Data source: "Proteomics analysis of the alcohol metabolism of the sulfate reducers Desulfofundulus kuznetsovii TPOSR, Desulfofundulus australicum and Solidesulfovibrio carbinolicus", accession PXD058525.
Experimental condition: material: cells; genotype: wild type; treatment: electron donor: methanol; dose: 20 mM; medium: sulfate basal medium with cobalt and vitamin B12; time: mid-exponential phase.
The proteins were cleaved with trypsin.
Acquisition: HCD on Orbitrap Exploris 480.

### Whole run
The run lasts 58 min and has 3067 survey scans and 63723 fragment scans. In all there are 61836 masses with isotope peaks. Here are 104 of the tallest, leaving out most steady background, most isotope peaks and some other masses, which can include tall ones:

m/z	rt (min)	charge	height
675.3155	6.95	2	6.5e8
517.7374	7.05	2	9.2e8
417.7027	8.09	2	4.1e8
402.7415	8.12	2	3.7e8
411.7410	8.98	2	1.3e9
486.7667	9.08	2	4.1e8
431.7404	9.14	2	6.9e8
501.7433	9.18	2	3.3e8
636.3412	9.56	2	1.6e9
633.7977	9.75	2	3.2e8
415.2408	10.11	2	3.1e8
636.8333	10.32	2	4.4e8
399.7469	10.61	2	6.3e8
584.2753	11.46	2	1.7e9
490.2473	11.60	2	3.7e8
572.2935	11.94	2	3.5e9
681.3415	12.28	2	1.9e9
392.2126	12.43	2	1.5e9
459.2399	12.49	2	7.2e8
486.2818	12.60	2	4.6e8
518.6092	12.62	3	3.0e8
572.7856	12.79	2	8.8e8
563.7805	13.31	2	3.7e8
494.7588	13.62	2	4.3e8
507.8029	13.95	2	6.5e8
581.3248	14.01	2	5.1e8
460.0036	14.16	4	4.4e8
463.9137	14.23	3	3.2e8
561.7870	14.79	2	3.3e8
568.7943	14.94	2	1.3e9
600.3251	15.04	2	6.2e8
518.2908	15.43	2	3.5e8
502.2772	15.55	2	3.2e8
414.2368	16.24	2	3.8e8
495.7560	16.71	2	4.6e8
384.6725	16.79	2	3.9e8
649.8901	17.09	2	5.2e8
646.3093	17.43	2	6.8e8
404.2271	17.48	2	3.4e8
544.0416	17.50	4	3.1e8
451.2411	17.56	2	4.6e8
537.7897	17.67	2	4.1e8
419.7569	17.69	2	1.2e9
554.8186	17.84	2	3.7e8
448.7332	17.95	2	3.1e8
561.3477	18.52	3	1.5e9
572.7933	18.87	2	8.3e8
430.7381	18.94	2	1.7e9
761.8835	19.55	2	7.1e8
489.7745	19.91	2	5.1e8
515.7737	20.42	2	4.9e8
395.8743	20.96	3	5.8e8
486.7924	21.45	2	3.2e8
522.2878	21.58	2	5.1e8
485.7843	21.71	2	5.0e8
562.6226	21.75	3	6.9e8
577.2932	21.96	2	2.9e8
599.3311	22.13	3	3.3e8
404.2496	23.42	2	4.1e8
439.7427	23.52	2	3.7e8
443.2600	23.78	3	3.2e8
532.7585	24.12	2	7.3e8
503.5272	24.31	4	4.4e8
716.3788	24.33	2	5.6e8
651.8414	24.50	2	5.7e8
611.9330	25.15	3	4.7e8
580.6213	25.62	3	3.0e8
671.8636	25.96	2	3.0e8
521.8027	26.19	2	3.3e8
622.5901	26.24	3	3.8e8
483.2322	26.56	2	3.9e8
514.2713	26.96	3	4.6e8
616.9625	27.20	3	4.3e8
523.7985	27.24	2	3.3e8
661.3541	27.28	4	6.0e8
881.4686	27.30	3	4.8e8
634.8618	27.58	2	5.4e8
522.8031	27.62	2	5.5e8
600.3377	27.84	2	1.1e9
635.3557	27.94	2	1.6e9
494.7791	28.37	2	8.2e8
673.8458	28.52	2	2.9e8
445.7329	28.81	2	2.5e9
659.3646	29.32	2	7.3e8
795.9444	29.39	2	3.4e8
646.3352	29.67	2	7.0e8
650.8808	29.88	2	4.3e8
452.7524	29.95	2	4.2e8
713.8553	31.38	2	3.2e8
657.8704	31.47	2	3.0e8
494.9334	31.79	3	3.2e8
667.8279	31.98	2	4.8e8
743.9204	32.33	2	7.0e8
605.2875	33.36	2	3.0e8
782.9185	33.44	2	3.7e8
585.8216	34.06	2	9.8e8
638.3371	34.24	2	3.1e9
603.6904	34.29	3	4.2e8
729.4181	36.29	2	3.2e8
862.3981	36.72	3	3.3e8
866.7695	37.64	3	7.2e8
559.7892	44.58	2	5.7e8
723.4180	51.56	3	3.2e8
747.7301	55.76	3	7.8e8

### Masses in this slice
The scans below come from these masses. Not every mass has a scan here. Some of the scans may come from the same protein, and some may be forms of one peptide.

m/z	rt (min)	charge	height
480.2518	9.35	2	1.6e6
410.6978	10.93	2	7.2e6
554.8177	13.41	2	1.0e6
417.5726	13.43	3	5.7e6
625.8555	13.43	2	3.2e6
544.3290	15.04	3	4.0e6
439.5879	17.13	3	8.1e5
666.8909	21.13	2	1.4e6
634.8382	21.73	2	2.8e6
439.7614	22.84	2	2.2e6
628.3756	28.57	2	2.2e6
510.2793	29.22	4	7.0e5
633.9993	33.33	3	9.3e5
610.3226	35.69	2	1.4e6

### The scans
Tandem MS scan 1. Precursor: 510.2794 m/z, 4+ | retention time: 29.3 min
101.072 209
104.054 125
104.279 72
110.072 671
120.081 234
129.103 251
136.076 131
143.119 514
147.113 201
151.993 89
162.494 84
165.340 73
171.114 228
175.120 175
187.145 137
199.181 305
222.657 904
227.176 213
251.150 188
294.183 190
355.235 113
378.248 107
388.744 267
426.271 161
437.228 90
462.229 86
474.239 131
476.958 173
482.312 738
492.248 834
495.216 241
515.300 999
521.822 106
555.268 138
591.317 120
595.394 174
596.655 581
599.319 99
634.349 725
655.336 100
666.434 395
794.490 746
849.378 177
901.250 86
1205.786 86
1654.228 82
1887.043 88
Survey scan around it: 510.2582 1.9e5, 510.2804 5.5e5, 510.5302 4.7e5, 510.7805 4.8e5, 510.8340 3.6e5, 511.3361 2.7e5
Annotation:
  175.120 y(1)+ +R
  222.657 y(3)++ +LR
  521.822 y(9)++
  476.958 y(12)+++ +RVM
  515.300 y(13)+++ +D
  596.655 y(15)+++ +ED
  634.349 y(16)+++ +I
  251.150 b(2)+ +HI
  495.216 b(4)+ +ED
  555.268 b(9)++
  655.336 b(11)++ +VT
  437.228 b(11)+++
  599.319 y(5)-NH3+
  143.119 int(LG-CO)
  171.114 int(LG)
  104.054 imm. M
  110.072 imm. H
Top candidate: HIEDDRVMLVTLGDLRR (0.99)
Protein: NADPH-dependent 2,4-dienoyl-CoA reductase, sulfur reductase (SAMN02745219_01747, A0A1M6GIJ0, Desulfofundulus thermosubterraneus)

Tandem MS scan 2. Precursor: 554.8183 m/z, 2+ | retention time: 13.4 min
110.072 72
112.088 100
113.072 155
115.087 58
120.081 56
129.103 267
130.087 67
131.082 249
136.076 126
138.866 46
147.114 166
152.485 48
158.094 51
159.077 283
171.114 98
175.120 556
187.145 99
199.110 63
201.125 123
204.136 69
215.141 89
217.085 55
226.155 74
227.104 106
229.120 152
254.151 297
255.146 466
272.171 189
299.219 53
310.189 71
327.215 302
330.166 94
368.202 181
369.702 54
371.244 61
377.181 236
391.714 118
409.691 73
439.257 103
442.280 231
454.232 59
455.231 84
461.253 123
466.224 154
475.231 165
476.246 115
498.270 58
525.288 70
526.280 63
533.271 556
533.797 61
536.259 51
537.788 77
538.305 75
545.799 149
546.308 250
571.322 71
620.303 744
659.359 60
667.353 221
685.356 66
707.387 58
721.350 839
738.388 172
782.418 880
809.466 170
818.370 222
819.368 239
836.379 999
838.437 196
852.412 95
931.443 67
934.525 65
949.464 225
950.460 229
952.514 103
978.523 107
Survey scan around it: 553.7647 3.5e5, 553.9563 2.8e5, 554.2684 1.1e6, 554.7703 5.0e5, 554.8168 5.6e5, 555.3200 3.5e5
Annotation:
  175.120 y(1)+ +R
  272.171 y(2)+ +P
  371.244 y(3)+ +V
  442.280 y(4)+ +A
  571.322 y(5)+ +E
  685.356 y(6)+ +N
  782.418 y(7)+ +P
  391.714 y(7)++
  498.270 y(9)++ +GR
  171.114 b(2)+ +LG
  327.215 b(3)+ +R
  538.305 b(5)+ +PN
  667.353 b(6)+ +E
  738.388 b(7)+ +A
  369.702 b(7)++
  934.525 b(9)+ +VP
  158.094 y(1)-NH3+
  255.146 y(2)-NH3+
  461.253 y(8)-NH3++
  978.523 y(9)-NH3+
  310.189 b(3)-NH3+
  721.350 b(7)-NH3+
  299.219 a(3)+
  545.799 precursor-H2O++
  546.308 precursor-NH3++
  112.088 imm. R-NH3
Top candidate: LGRPNEAVPR (0.99)
Protein: 6-phosphogluconolactonase (pgl, A0A4P6I4P0, Solidesulfovibrio carbinolicus)

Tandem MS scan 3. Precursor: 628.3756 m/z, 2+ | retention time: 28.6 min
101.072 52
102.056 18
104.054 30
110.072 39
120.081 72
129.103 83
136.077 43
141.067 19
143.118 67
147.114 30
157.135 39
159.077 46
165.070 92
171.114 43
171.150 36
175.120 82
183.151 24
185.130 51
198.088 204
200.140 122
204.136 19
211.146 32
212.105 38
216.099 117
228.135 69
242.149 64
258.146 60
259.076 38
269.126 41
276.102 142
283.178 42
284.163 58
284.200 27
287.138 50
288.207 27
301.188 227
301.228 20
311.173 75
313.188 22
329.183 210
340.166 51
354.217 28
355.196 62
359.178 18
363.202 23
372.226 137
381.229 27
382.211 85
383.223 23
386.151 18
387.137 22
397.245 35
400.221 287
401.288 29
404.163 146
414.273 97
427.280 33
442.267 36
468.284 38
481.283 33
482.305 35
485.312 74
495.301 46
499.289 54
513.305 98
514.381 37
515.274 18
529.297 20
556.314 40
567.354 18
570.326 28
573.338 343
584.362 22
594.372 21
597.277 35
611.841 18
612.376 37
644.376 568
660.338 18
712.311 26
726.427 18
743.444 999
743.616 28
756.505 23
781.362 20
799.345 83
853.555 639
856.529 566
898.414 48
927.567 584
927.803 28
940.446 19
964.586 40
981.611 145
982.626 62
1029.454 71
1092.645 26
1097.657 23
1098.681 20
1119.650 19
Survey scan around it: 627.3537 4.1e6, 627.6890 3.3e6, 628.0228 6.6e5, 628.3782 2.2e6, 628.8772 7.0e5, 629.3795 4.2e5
Annotation:
  175.120 y(1)+ +R
  363.202 y(3)+ +TS
  573.338 y(5)+ +PI
  644.376 y(6)+ +A
  743.444 y(7)+ +V
  372.226 y(7)++
  856.529 y(8)+ +I
  927.567 y(9)+ +A
  159.077 b(2)+ +AS
  216.099 b(3)+ +G
  329.183 b(4)+ +L
  400.221 b(5)+ +A
  513.305 b(6)+ +I
  612.376 b(7)+ +V
  556.314 y(5)-NH3+
  141.067 b(2)-H2O+
  198.088 b(3)-H2O+
  311.173 b(4)-H2O+
  382.211 b(5)-H2O+
  301.188 a(4)+
  485.312 a(6)+
  143.118 int(GL-CO)
  157.135 int(LA-CO)
  171.114 int(GL)
  183.151 int(PI-CO)
  185.130 int(LA)
  211.146 int(PI)
  242.149 int(GLA)
  258.146 int(SGL)
  284.200 int(AIV)
Top candidate: ASGLAIVAPITSR (0.99)
Protein: mRNA-degrading endonuclease (C3Y92_15170, A0A4P6HP27, Solidesulfovibrio carbinolicus)

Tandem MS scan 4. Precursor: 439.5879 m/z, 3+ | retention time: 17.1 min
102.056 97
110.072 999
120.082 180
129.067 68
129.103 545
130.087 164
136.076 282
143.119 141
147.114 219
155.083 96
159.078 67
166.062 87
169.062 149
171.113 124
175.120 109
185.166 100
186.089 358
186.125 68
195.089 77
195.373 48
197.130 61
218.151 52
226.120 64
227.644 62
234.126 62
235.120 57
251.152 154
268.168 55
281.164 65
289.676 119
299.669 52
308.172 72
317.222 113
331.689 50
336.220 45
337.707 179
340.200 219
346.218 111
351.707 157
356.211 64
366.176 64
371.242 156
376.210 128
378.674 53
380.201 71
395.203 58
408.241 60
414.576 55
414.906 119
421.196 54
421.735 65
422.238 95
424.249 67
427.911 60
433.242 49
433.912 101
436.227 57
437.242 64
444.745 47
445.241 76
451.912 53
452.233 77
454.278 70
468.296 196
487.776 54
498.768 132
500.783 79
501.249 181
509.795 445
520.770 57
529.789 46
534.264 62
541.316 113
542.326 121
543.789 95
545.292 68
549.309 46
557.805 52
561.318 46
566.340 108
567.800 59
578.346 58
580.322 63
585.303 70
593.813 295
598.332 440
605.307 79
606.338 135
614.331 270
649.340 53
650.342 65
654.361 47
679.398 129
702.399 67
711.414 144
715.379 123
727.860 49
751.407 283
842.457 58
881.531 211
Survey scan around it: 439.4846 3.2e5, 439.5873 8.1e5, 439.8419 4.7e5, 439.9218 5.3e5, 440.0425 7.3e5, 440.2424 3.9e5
Annotation:
  147.114 y(1)+ +K
  317.222 y(3)+ +GI
  454.278 y(4)+ +H
  227.644 y(4)++
  541.316 y(5)+ +S
  598.332 y(6)+ +G
  299.669 y(6)++
  711.414 y(7)+ +L
  356.211 y(7)++
  881.531 y(9)+ +GL
  509.795 y(10)++ +H
  340.200 y(10)+++
  566.340 y(11)++ +I
  186.089 b(2)+ +GQ
  436.227 b(4)+ +IH
  606.338 b(6)+ +GL
  129.103 y(1)-H2O+
  130.087 y(1)-NH3+
  437.242 y(4)-NH3+
  580.322 y(6)-H2O+
  500.783 y(10)-H2O++
  169.062 b(2)-NH3+
  281.164 b(3)-H2O+
  702.399 b(7)-NH3+
  351.707 b(7)-NH3++
  520.770 b(11)-NH3++
  578.346 a(6)+
  433.912 precursor-NH3+++
  308.172 int(IHG)
  395.203 int(LGSH)
  110.072 imm. H
Top candidate: GQIHGLLGSHGIK (0.99)
Protein: Damage-inducible protein DinB (C3Y92_05105, A0A4P6HHP5, Solidesulfovibrio carbinolicus)

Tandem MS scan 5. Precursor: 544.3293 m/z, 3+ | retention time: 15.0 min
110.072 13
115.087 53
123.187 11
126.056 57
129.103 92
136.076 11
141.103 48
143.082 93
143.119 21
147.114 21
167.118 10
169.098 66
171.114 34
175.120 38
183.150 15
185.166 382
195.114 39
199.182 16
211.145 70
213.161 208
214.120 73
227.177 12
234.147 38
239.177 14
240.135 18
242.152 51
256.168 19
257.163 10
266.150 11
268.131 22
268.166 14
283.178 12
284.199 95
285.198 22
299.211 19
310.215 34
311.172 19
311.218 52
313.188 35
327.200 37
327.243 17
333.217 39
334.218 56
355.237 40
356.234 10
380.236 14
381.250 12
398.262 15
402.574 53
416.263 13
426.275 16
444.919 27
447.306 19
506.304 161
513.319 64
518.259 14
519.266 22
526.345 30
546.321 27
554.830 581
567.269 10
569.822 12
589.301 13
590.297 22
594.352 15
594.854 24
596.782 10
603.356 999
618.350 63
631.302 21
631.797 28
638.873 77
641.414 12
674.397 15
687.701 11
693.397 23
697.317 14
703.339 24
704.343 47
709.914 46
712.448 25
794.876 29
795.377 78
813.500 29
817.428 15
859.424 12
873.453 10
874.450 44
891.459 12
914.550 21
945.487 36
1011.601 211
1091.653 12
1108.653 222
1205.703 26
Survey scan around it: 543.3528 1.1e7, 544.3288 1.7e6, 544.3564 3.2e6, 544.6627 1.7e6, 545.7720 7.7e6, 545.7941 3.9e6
Annotation:
  175.120 y(1)+ +R
  416.263 y(4)+ +AVA
  513.319 y(5)+ +P
  257.163 y(5)++
  641.414 y(6)+ +K
  712.448 y(7)+ +A
  813.500 y(8)+ +T
  914.550 y(9)+ +T
  1011.601 y(10)+ +P
  506.304 y(10)++
  1108.653 y(11)+ +P
  554.830 y(11)++
  1205.703 y(12)+ +P
  603.356 y(12)++
  638.873 y(13)++ +A
  674.397 y(14)++ +A
  709.914 y(15)++ +A
  213.161 b(2)+ +LV
  284.199 b(3)+ +A
  355.237 b(4)+ +A
  426.275 b(5)+ +A
  546.321 y(11)-NH3++
  594.352 y(12)-H2O++
  185.166 a(2)+
  327.243 a(4)+
  115.087 int(AA-CO)
  141.103 int(AP-CO)
  143.082 int(AA)
  143.119 int(VA-CO)
  167.118 int(PP-CO)
  169.098 int(AP)
  171.114 int(VA)
  195.114 int(PP)
  214.120 int(AAA)
  240.135 int(AAP)
  242.152 int(VAA)
  266.150 int(APP)
  268.166 int(PAV)
  311.172 int(AAAP)
  313.188 int(VAAA)
Top candidate: LVAAAPPPTTAKPAVAR (0.99)
Protein: 6-phosphogluconolactonase (pgl, A0A4P6I4P0, Solidesulfovibrio carbinolicus)

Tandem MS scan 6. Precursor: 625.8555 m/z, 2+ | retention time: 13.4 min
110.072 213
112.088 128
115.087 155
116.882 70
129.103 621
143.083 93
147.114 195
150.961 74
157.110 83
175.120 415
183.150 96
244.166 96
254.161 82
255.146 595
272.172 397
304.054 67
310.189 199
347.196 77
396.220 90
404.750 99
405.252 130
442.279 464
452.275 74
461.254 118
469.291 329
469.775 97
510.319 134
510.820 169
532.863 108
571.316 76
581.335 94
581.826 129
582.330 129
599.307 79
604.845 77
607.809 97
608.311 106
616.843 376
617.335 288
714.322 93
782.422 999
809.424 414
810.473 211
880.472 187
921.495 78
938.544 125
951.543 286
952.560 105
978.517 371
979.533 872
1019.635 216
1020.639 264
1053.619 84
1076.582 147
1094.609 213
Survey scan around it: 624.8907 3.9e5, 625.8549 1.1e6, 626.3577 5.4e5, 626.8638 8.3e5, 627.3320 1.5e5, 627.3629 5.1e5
Compared with scan 2, this peptide measures about 142.07 Da heavier. The two peak together, so the shorter may have broken off the longer in the ion source. Recurring here: scan 2's y(1)+, y(2)+, y(4)+, y(5)+ and y(7)+. Shifted by that mass: that scan's b(3)+ to 469.291 (b(5)+ here), b(6)+ to 809.424 (b(8)+ here), b(7)+ to 880.472 (b(9)+ here), b(9)+ to 1076.582 (b(11)+ here).
Annotation:
  175.120 y(1)+ +R
  272.172 y(2)+ +P
  442.279 y(4)+ +AV
  571.316 y(5)+ +E
  782.422 y(7)+ +PN
  143.083 b(2)+ +AA
  469.291 b(5)+ +LGR
  809.424 b(8)+ +PNE
  880.472 b(9)+ +A
  979.533 b(10)+ +V
  1076.582 b(11)+ +P
  157.110 y(1)-H2O+
  254.161 y(2)-H2O+
  255.146 y(2)-NH3+
  921.495 y(8)-NH3+
  461.254 y(8)-NH3++
  978.517 y(9)-NH3+
  581.335 y(11)-H2O++
  581.826 y(11)-NH3++
  115.087 a(2)+
  951.543 a(10)+
  616.843 precursor-H2O++
  617.335 precursor-NH3++
  112.088 imm. R-NH3
  582.330 y(11)-NH3++ 13C
Top candidate: AALGRPNEAVPR (0.99)
Protein: 6-phosphogluconolactonase (pgl, A0A4P6I4P0, Solidesulfovibrio carbinolicus)

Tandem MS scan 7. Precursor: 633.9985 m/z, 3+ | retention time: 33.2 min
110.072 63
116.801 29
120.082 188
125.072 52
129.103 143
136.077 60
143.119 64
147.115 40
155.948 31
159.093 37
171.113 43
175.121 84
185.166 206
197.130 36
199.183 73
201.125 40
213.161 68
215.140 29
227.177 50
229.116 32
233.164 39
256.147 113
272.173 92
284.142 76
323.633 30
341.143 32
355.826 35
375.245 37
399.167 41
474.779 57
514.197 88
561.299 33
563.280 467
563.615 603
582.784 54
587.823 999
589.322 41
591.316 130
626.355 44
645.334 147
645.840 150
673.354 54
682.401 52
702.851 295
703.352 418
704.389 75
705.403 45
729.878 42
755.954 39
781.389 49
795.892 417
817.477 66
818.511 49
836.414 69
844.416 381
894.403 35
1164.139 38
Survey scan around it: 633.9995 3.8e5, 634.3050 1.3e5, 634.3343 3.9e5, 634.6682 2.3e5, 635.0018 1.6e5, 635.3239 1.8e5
Annotation:
  175.121 y(1)+ +R
  474.779 y(8)++
  587.823 y(10)++ +PE
  645.334 y(11)++ +D
  702.851 y(12)++ +D
  795.892 y(13)++ +W
  844.416 y(14)++ +P
  563.280 y(14)+++
  213.161 b(2)+ +LV
  817.477 y(7)-NH3+
  185.166 a(2)+
  197.130 int(VP)
  256.147 int(PW-CO)
  284.142 int(PW)
  399.167 int(PWD)
  514.197 int(PWDD)
  120.082 imm. F
  159.093 imm. W
  563.615 y(14)+++ 13C
  645.840 y(11)++ 13C
  703.352 y(12)++ 13C
Top candidate: LVPWDDPENTFGVVRR (0.90)
Protein: 6-phosphogluconolactonase (pgl, A0A4P6I4P0, Solidesulfovibrio carbinolicus)

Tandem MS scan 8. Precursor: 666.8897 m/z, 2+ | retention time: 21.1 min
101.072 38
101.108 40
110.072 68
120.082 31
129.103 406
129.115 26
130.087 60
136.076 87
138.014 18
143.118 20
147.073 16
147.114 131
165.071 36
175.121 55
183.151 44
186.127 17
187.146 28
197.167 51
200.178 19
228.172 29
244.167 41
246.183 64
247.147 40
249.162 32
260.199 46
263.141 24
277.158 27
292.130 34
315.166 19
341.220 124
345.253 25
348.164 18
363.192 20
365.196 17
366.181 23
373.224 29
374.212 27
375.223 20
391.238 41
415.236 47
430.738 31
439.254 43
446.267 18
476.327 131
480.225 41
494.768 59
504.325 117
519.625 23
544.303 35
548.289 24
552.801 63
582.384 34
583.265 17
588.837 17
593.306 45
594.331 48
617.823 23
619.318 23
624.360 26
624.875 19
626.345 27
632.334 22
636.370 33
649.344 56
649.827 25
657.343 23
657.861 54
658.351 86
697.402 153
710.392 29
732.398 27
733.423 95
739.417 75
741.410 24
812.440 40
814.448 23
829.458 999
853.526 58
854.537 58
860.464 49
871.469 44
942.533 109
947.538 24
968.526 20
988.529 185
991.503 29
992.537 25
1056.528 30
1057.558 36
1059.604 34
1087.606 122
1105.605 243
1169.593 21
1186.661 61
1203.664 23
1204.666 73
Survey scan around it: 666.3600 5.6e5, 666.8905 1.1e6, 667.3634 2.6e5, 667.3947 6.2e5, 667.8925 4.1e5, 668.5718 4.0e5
Annotation:
  175.121 y(1)+ +R
  548.289 y(5)+
  619.318 y(6)+ +A
  732.398 y(7)+ +L
  829.458 y(8)+ +P
  415.236 y(8)++
  942.533 y(9)+ +I
  1105.605 y(10)+ +Y
  1204.666 y(11)+ +V
  228.172 b(2)+ +KV
  391.238 b(3)+ +Y
  504.325 b(4)+ +I
  812.440 y(8)-NH3+
  1087.606 y(10)-H2O+
  544.303 y(10)-H2O++
  1186.661 y(11)-H2O+
  594.331 y(11)-NH3++
  373.224 b(3)-H2O+
  374.212 b(3)-NH3+
  101.108 a(1)+
  200.178 a(2)+
  476.327 a(4)+
  129.115 imm. R
  136.076 imm. Y
Top candidate: KVYIPLASTANR (0.99)
Protein: NADPH-dependent 2,4-dienoyl-CoA reductase, sulfur reductase (SAMN02745219_01747, A0A1M6GIJ0, Desulfofundulus thermosubterraneus)
Likely co-fragmented peptide: LNHDIPGPFPPK, charge 2, m/z 666.36; its peaks: y(1)+ 147.114, y(2)+ 244.167, y(3)+ 341.220, b(3)+ 365.196, b(4)+ 480.225, b(5)+ 593.306, y(7)+ 739.417, b(9)+ 991.503

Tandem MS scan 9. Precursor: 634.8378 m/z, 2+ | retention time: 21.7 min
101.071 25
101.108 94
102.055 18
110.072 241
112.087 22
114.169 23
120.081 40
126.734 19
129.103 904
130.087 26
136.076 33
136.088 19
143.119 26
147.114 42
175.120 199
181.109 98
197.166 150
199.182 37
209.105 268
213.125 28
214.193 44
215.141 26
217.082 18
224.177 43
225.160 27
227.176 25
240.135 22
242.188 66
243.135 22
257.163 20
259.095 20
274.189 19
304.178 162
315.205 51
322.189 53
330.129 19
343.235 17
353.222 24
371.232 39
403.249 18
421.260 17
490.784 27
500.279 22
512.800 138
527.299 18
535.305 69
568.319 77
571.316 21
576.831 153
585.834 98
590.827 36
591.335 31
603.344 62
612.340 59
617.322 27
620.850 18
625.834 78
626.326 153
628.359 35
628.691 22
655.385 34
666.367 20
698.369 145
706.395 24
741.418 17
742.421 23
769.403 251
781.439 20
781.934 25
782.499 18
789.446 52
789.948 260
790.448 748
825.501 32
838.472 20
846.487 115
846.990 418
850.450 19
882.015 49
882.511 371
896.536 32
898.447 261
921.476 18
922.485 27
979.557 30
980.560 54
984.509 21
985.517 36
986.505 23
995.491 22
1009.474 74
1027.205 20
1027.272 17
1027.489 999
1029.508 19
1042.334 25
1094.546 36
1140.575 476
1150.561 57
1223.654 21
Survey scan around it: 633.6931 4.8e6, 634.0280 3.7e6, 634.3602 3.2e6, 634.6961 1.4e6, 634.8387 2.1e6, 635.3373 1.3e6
Annotation:
  175.120 y(1)+ +R
  274.189 y(2)+ +V
  421.260 y(3)+ +F
  535.305 y(4)+ +N
  698.369 y(5)+ +Y
  769.403 y(6)+ +A
  898.447 y(7)+ +E
  1027.489 y(8)+ +E
  1140.575 y(9)+ +I
  242.188 b(2)+ +KI
  371.232 b(3)+ +E
  500.279 b(4)+ +E
  571.316 b(5)+ +A
  995.491 b(8)+ +YNF
  1094.546 b(9)+ +V
  257.163 y(2)-NH3+
  403.249 y(3)-H2O+
  1009.474 y(8)-H2O+
  224.177 b(2)-H2O+
  225.160 b(2)-NH3+
  353.222 b(3)-H2O+
  101.108 a(1)+
  214.193 a(2)+
  343.235 a(3)+
  625.834 precursor-H2O++
  626.326 precursor-NH3++
  330.129 int(EEA)
  102.055 imm. E
  112.087 imm. R-NH3
  120.081 imm. F
  136.076 imm. Y
Top candidate: KIEEAYNFVR (0.99)
Protein: Small ribosomal subunit protein uS2 (rpsB, A0A1M4URK9, Desulfofundulus australicus)

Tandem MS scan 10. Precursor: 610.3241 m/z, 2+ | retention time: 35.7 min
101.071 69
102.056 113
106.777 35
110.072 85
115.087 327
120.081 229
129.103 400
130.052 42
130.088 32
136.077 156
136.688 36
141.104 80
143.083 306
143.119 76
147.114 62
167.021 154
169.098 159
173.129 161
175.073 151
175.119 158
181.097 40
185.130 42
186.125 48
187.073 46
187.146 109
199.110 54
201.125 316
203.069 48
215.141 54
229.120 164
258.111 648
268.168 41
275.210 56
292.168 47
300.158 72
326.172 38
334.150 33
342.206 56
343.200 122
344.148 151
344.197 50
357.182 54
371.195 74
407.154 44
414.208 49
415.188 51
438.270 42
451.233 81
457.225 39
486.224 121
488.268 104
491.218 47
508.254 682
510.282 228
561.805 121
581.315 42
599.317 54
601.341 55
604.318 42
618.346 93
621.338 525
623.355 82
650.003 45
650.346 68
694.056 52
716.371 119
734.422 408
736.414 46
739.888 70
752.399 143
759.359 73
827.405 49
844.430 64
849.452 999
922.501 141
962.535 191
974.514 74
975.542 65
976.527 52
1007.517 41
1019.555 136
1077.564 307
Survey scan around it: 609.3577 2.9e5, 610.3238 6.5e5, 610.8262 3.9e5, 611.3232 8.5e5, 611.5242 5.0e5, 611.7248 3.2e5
Annotation:
  175.119 y(1)+ +R
  451.233 y(3)+ +FE
  508.254 y(4)+ +G
  621.338 y(5)+ +L
  734.422 y(6)+ +L
  849.452 y(7)+ +D
  962.535 y(8)+ +I
  1077.564 y(9)+ +D
  143.083 b(2)+ +AA
  258.111 b(3)+ +D
  371.195 b(4)+ +I
  486.224 b(5)+ +D
  604.318 y(5)-NH3+
  115.087 a(2)+
  343.200 a(4)+
  187.073 int(AD)
  229.120 int(DI)
  300.158 int(ADI)
  342.206 int(IDL)
  344.148 int(DID)
  415.188 int(ADID)
  102.056 imm. E
  120.081 imm. F
Top candidate: AADIDLLGFER (0.99)
Protein: Damage-inducible protein DinB (C3Y92_05105, A0A4P6HHP5, Solidesulfovibrio carbinolicus)
Likely co-fragmented peptide: SLPAVETFLSR, charge 2, m/z 610.34; its peaks: b(2)+ 201.125, y(5)+ 623.355, y(6)+ 752.399, y(8)+ 922.501, y(9)+ 1019.555

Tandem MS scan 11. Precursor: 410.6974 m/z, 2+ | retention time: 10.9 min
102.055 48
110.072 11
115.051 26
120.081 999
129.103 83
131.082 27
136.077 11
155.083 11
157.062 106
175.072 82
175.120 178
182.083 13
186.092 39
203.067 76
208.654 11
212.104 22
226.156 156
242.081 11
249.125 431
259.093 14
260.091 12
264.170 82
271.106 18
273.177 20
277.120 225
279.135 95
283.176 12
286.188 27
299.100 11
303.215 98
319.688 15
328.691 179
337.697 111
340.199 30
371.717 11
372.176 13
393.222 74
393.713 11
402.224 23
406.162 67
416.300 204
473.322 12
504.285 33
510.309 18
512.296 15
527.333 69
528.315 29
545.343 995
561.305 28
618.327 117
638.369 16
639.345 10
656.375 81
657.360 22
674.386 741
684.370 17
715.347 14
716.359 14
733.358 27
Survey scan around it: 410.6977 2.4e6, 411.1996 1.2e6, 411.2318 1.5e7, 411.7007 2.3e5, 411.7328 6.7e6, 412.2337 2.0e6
Annotation: none made
Top candidate: no peptide assigned

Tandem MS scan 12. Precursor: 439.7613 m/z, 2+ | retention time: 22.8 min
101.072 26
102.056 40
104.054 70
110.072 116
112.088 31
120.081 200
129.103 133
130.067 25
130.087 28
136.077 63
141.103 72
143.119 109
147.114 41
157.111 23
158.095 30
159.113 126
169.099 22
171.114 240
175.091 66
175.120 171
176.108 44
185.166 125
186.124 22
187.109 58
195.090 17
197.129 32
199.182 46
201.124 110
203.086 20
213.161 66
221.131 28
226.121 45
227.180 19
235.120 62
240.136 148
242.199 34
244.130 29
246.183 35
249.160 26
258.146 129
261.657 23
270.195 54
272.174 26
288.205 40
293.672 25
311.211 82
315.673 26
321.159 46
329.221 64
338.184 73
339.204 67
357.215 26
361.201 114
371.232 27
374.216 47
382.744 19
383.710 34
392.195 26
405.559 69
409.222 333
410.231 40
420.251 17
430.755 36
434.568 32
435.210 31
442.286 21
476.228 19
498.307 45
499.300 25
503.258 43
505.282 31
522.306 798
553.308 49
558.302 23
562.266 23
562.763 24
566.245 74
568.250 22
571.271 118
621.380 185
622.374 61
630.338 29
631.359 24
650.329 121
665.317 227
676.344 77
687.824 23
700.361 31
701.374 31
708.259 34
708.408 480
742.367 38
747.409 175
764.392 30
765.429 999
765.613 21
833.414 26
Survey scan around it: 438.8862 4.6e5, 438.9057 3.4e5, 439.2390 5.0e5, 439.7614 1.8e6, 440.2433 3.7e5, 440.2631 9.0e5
Annotation:
  175.120 y(1)+ +R
  338.184 y(2)+ +Y
  409.222 y(3)+ +A
  522.306 y(4)+ +L
  261.657 y(4)++
  621.380 y(5)+ +V
  708.408 y(6)+ +S
  765.429 y(7)+ +G
  171.114 b(2)+ +LG
  258.146 b(3)+ +S
  357.215 b(4)+ +V
  157.111 y(1)-H2O+
  158.095 y(1)-NH3+
  321.159 y(2)-NH3+
  392.195 y(3)-NH3+
  505.282 y(4)-NH3+
  374.216 y(7)-H2O++
  240.136 b(3)-H2O+
  339.204 b(4)-H2O+
  143.119 a(2)+
  329.221 a(4)+
  430.755 precursor-H2O++
  159.113 int(SV-CO)
  169.099 int(SV-H2O)
  185.166 int(VL-CO)
  187.109 int(SV)
  213.161 int(VL)
  226.121 int(GSV-H2O)
  244.130 int(GSV)
  371.232 int(SVLA)
  112.088 imm. R-NH3
  136.077 imm. Y
Top candidate: LGSVLAYR (0.99)
Protein: Damage-inducible protein DinB (C3Y92_05105, A0A4P6HHP5, Solidesulfovibrio carbinolicus)

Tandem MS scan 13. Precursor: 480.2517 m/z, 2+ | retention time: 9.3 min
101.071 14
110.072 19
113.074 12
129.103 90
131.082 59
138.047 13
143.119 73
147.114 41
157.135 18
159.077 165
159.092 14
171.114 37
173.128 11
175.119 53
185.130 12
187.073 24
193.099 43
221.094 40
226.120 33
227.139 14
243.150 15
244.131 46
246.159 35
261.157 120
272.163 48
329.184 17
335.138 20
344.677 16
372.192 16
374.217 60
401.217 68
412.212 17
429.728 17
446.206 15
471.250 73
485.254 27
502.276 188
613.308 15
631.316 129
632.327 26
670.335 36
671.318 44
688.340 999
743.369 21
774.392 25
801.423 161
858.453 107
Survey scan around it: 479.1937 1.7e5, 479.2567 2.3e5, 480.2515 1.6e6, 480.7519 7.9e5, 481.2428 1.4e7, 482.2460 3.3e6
Annotation:
  175.119 y(1)+ +R
  246.159 y(2)+ +A
  374.217 y(3)+ +Q
  502.276 y(4)+ +Q
  631.316 y(5)+ +E
  688.340 y(6)+ +G
  344.677 y(6)++
  801.423 y(7)+ +L
  401.217 y(7)++
  858.453 y(8)+ +G
  429.728 y(8)++
  159.077 b(2)+ +TG
  272.163 b(3)+ +L
  329.184 b(4)+ +G
  485.254 y(4)-NH3+
  613.308 y(5)-H2O+
  670.335 y(6)-H2O+
  671.318 y(6)-NH3+
  131.082 a(2)+
  471.250 precursor-H2O++
  143.119 int(GL-CO)
  171.114 int(GL)
  187.073 int(GE)
  101.071 imm. Q
Top candidate: TGLGEQQAR (0.99)
Protein: NADPH-dependent 2,4-dienoyl-CoA reductase, sulfur reductase (SAMN02745219_01747, A0A1M6GIJ0, Desulfofundulus thermosubterraneus)

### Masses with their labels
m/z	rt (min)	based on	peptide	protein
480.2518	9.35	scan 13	TGLGEQQAR	NADPH-dependent 2,4-dienoyl-CoA reductase, sulfur reductase (A0A1M6GIJ0)
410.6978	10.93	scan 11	not assigned	-
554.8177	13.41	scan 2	LGRPNEAVPR	pgl
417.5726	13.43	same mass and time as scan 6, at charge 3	AALGRPNEAVPR	pgl
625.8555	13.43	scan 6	AALGRPNEAVPR	pgl
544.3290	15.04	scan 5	LVAAAPPPTTAKPAVAR	pgl
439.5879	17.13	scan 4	GQIHGLLGSHGIK	Damage-inducible protein DinB (A0A4P6HHP5)
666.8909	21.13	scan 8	KVYIPLASTANR	NADPH-dependent 2,4-dienoyl-CoA reductase, sulfur reductase (A0A1M6GIJ0)
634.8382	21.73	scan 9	KIEEAYNFVR	rpsB
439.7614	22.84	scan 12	LGSVLAYR	Damage-inducible protein DinB (A0A4P6HHP5)
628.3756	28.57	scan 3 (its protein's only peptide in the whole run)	ASGLAIVAPITSR	mRNA-degrading endonuclease (A0A4P6HP27) (rests on one peptide)
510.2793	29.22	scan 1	HIEDDRVMLVTLGDLRR	NADPH-dependent 2,4-dienoyl-CoA reductase, sulfur reductase (A0A1M6GIJ0)
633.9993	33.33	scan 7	LVPWDDPENTFGVVRR	pgl
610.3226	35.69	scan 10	AADIDLLGFER	Damage-inducible protein DinB (A0A4P6HHP5)

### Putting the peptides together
- Scans 1, 8 and 13: 3 peptides of NADPH-dependent 2,4-dienoyl-CoA reductase, sulfur reductase (SAMN02745219_01747, A0A1M6GIJ0, Desulfofundulus thermosubterraneus). These scans cover residues 302-313, 348-356 and 492-508 of its 559 residues.
- Scans 2, 5, 6 and 7: 4 peptides of 6-phosphogluconolactonase (pgl, A0A4P6I4P0, Solidesulfovibrio carbinolicus). These scans cover residues 74-89, 125-136 and 166-182 of its 238 residues.
- Scans 4, 10 and 12: 3 peptides of Damage-inducible protein DinB (C3Y92_05105, A0A4P6HHP5, Solidesulfovibrio carbinolicus). These scans cover residues 104-111 and 138-161 of its 170 residues.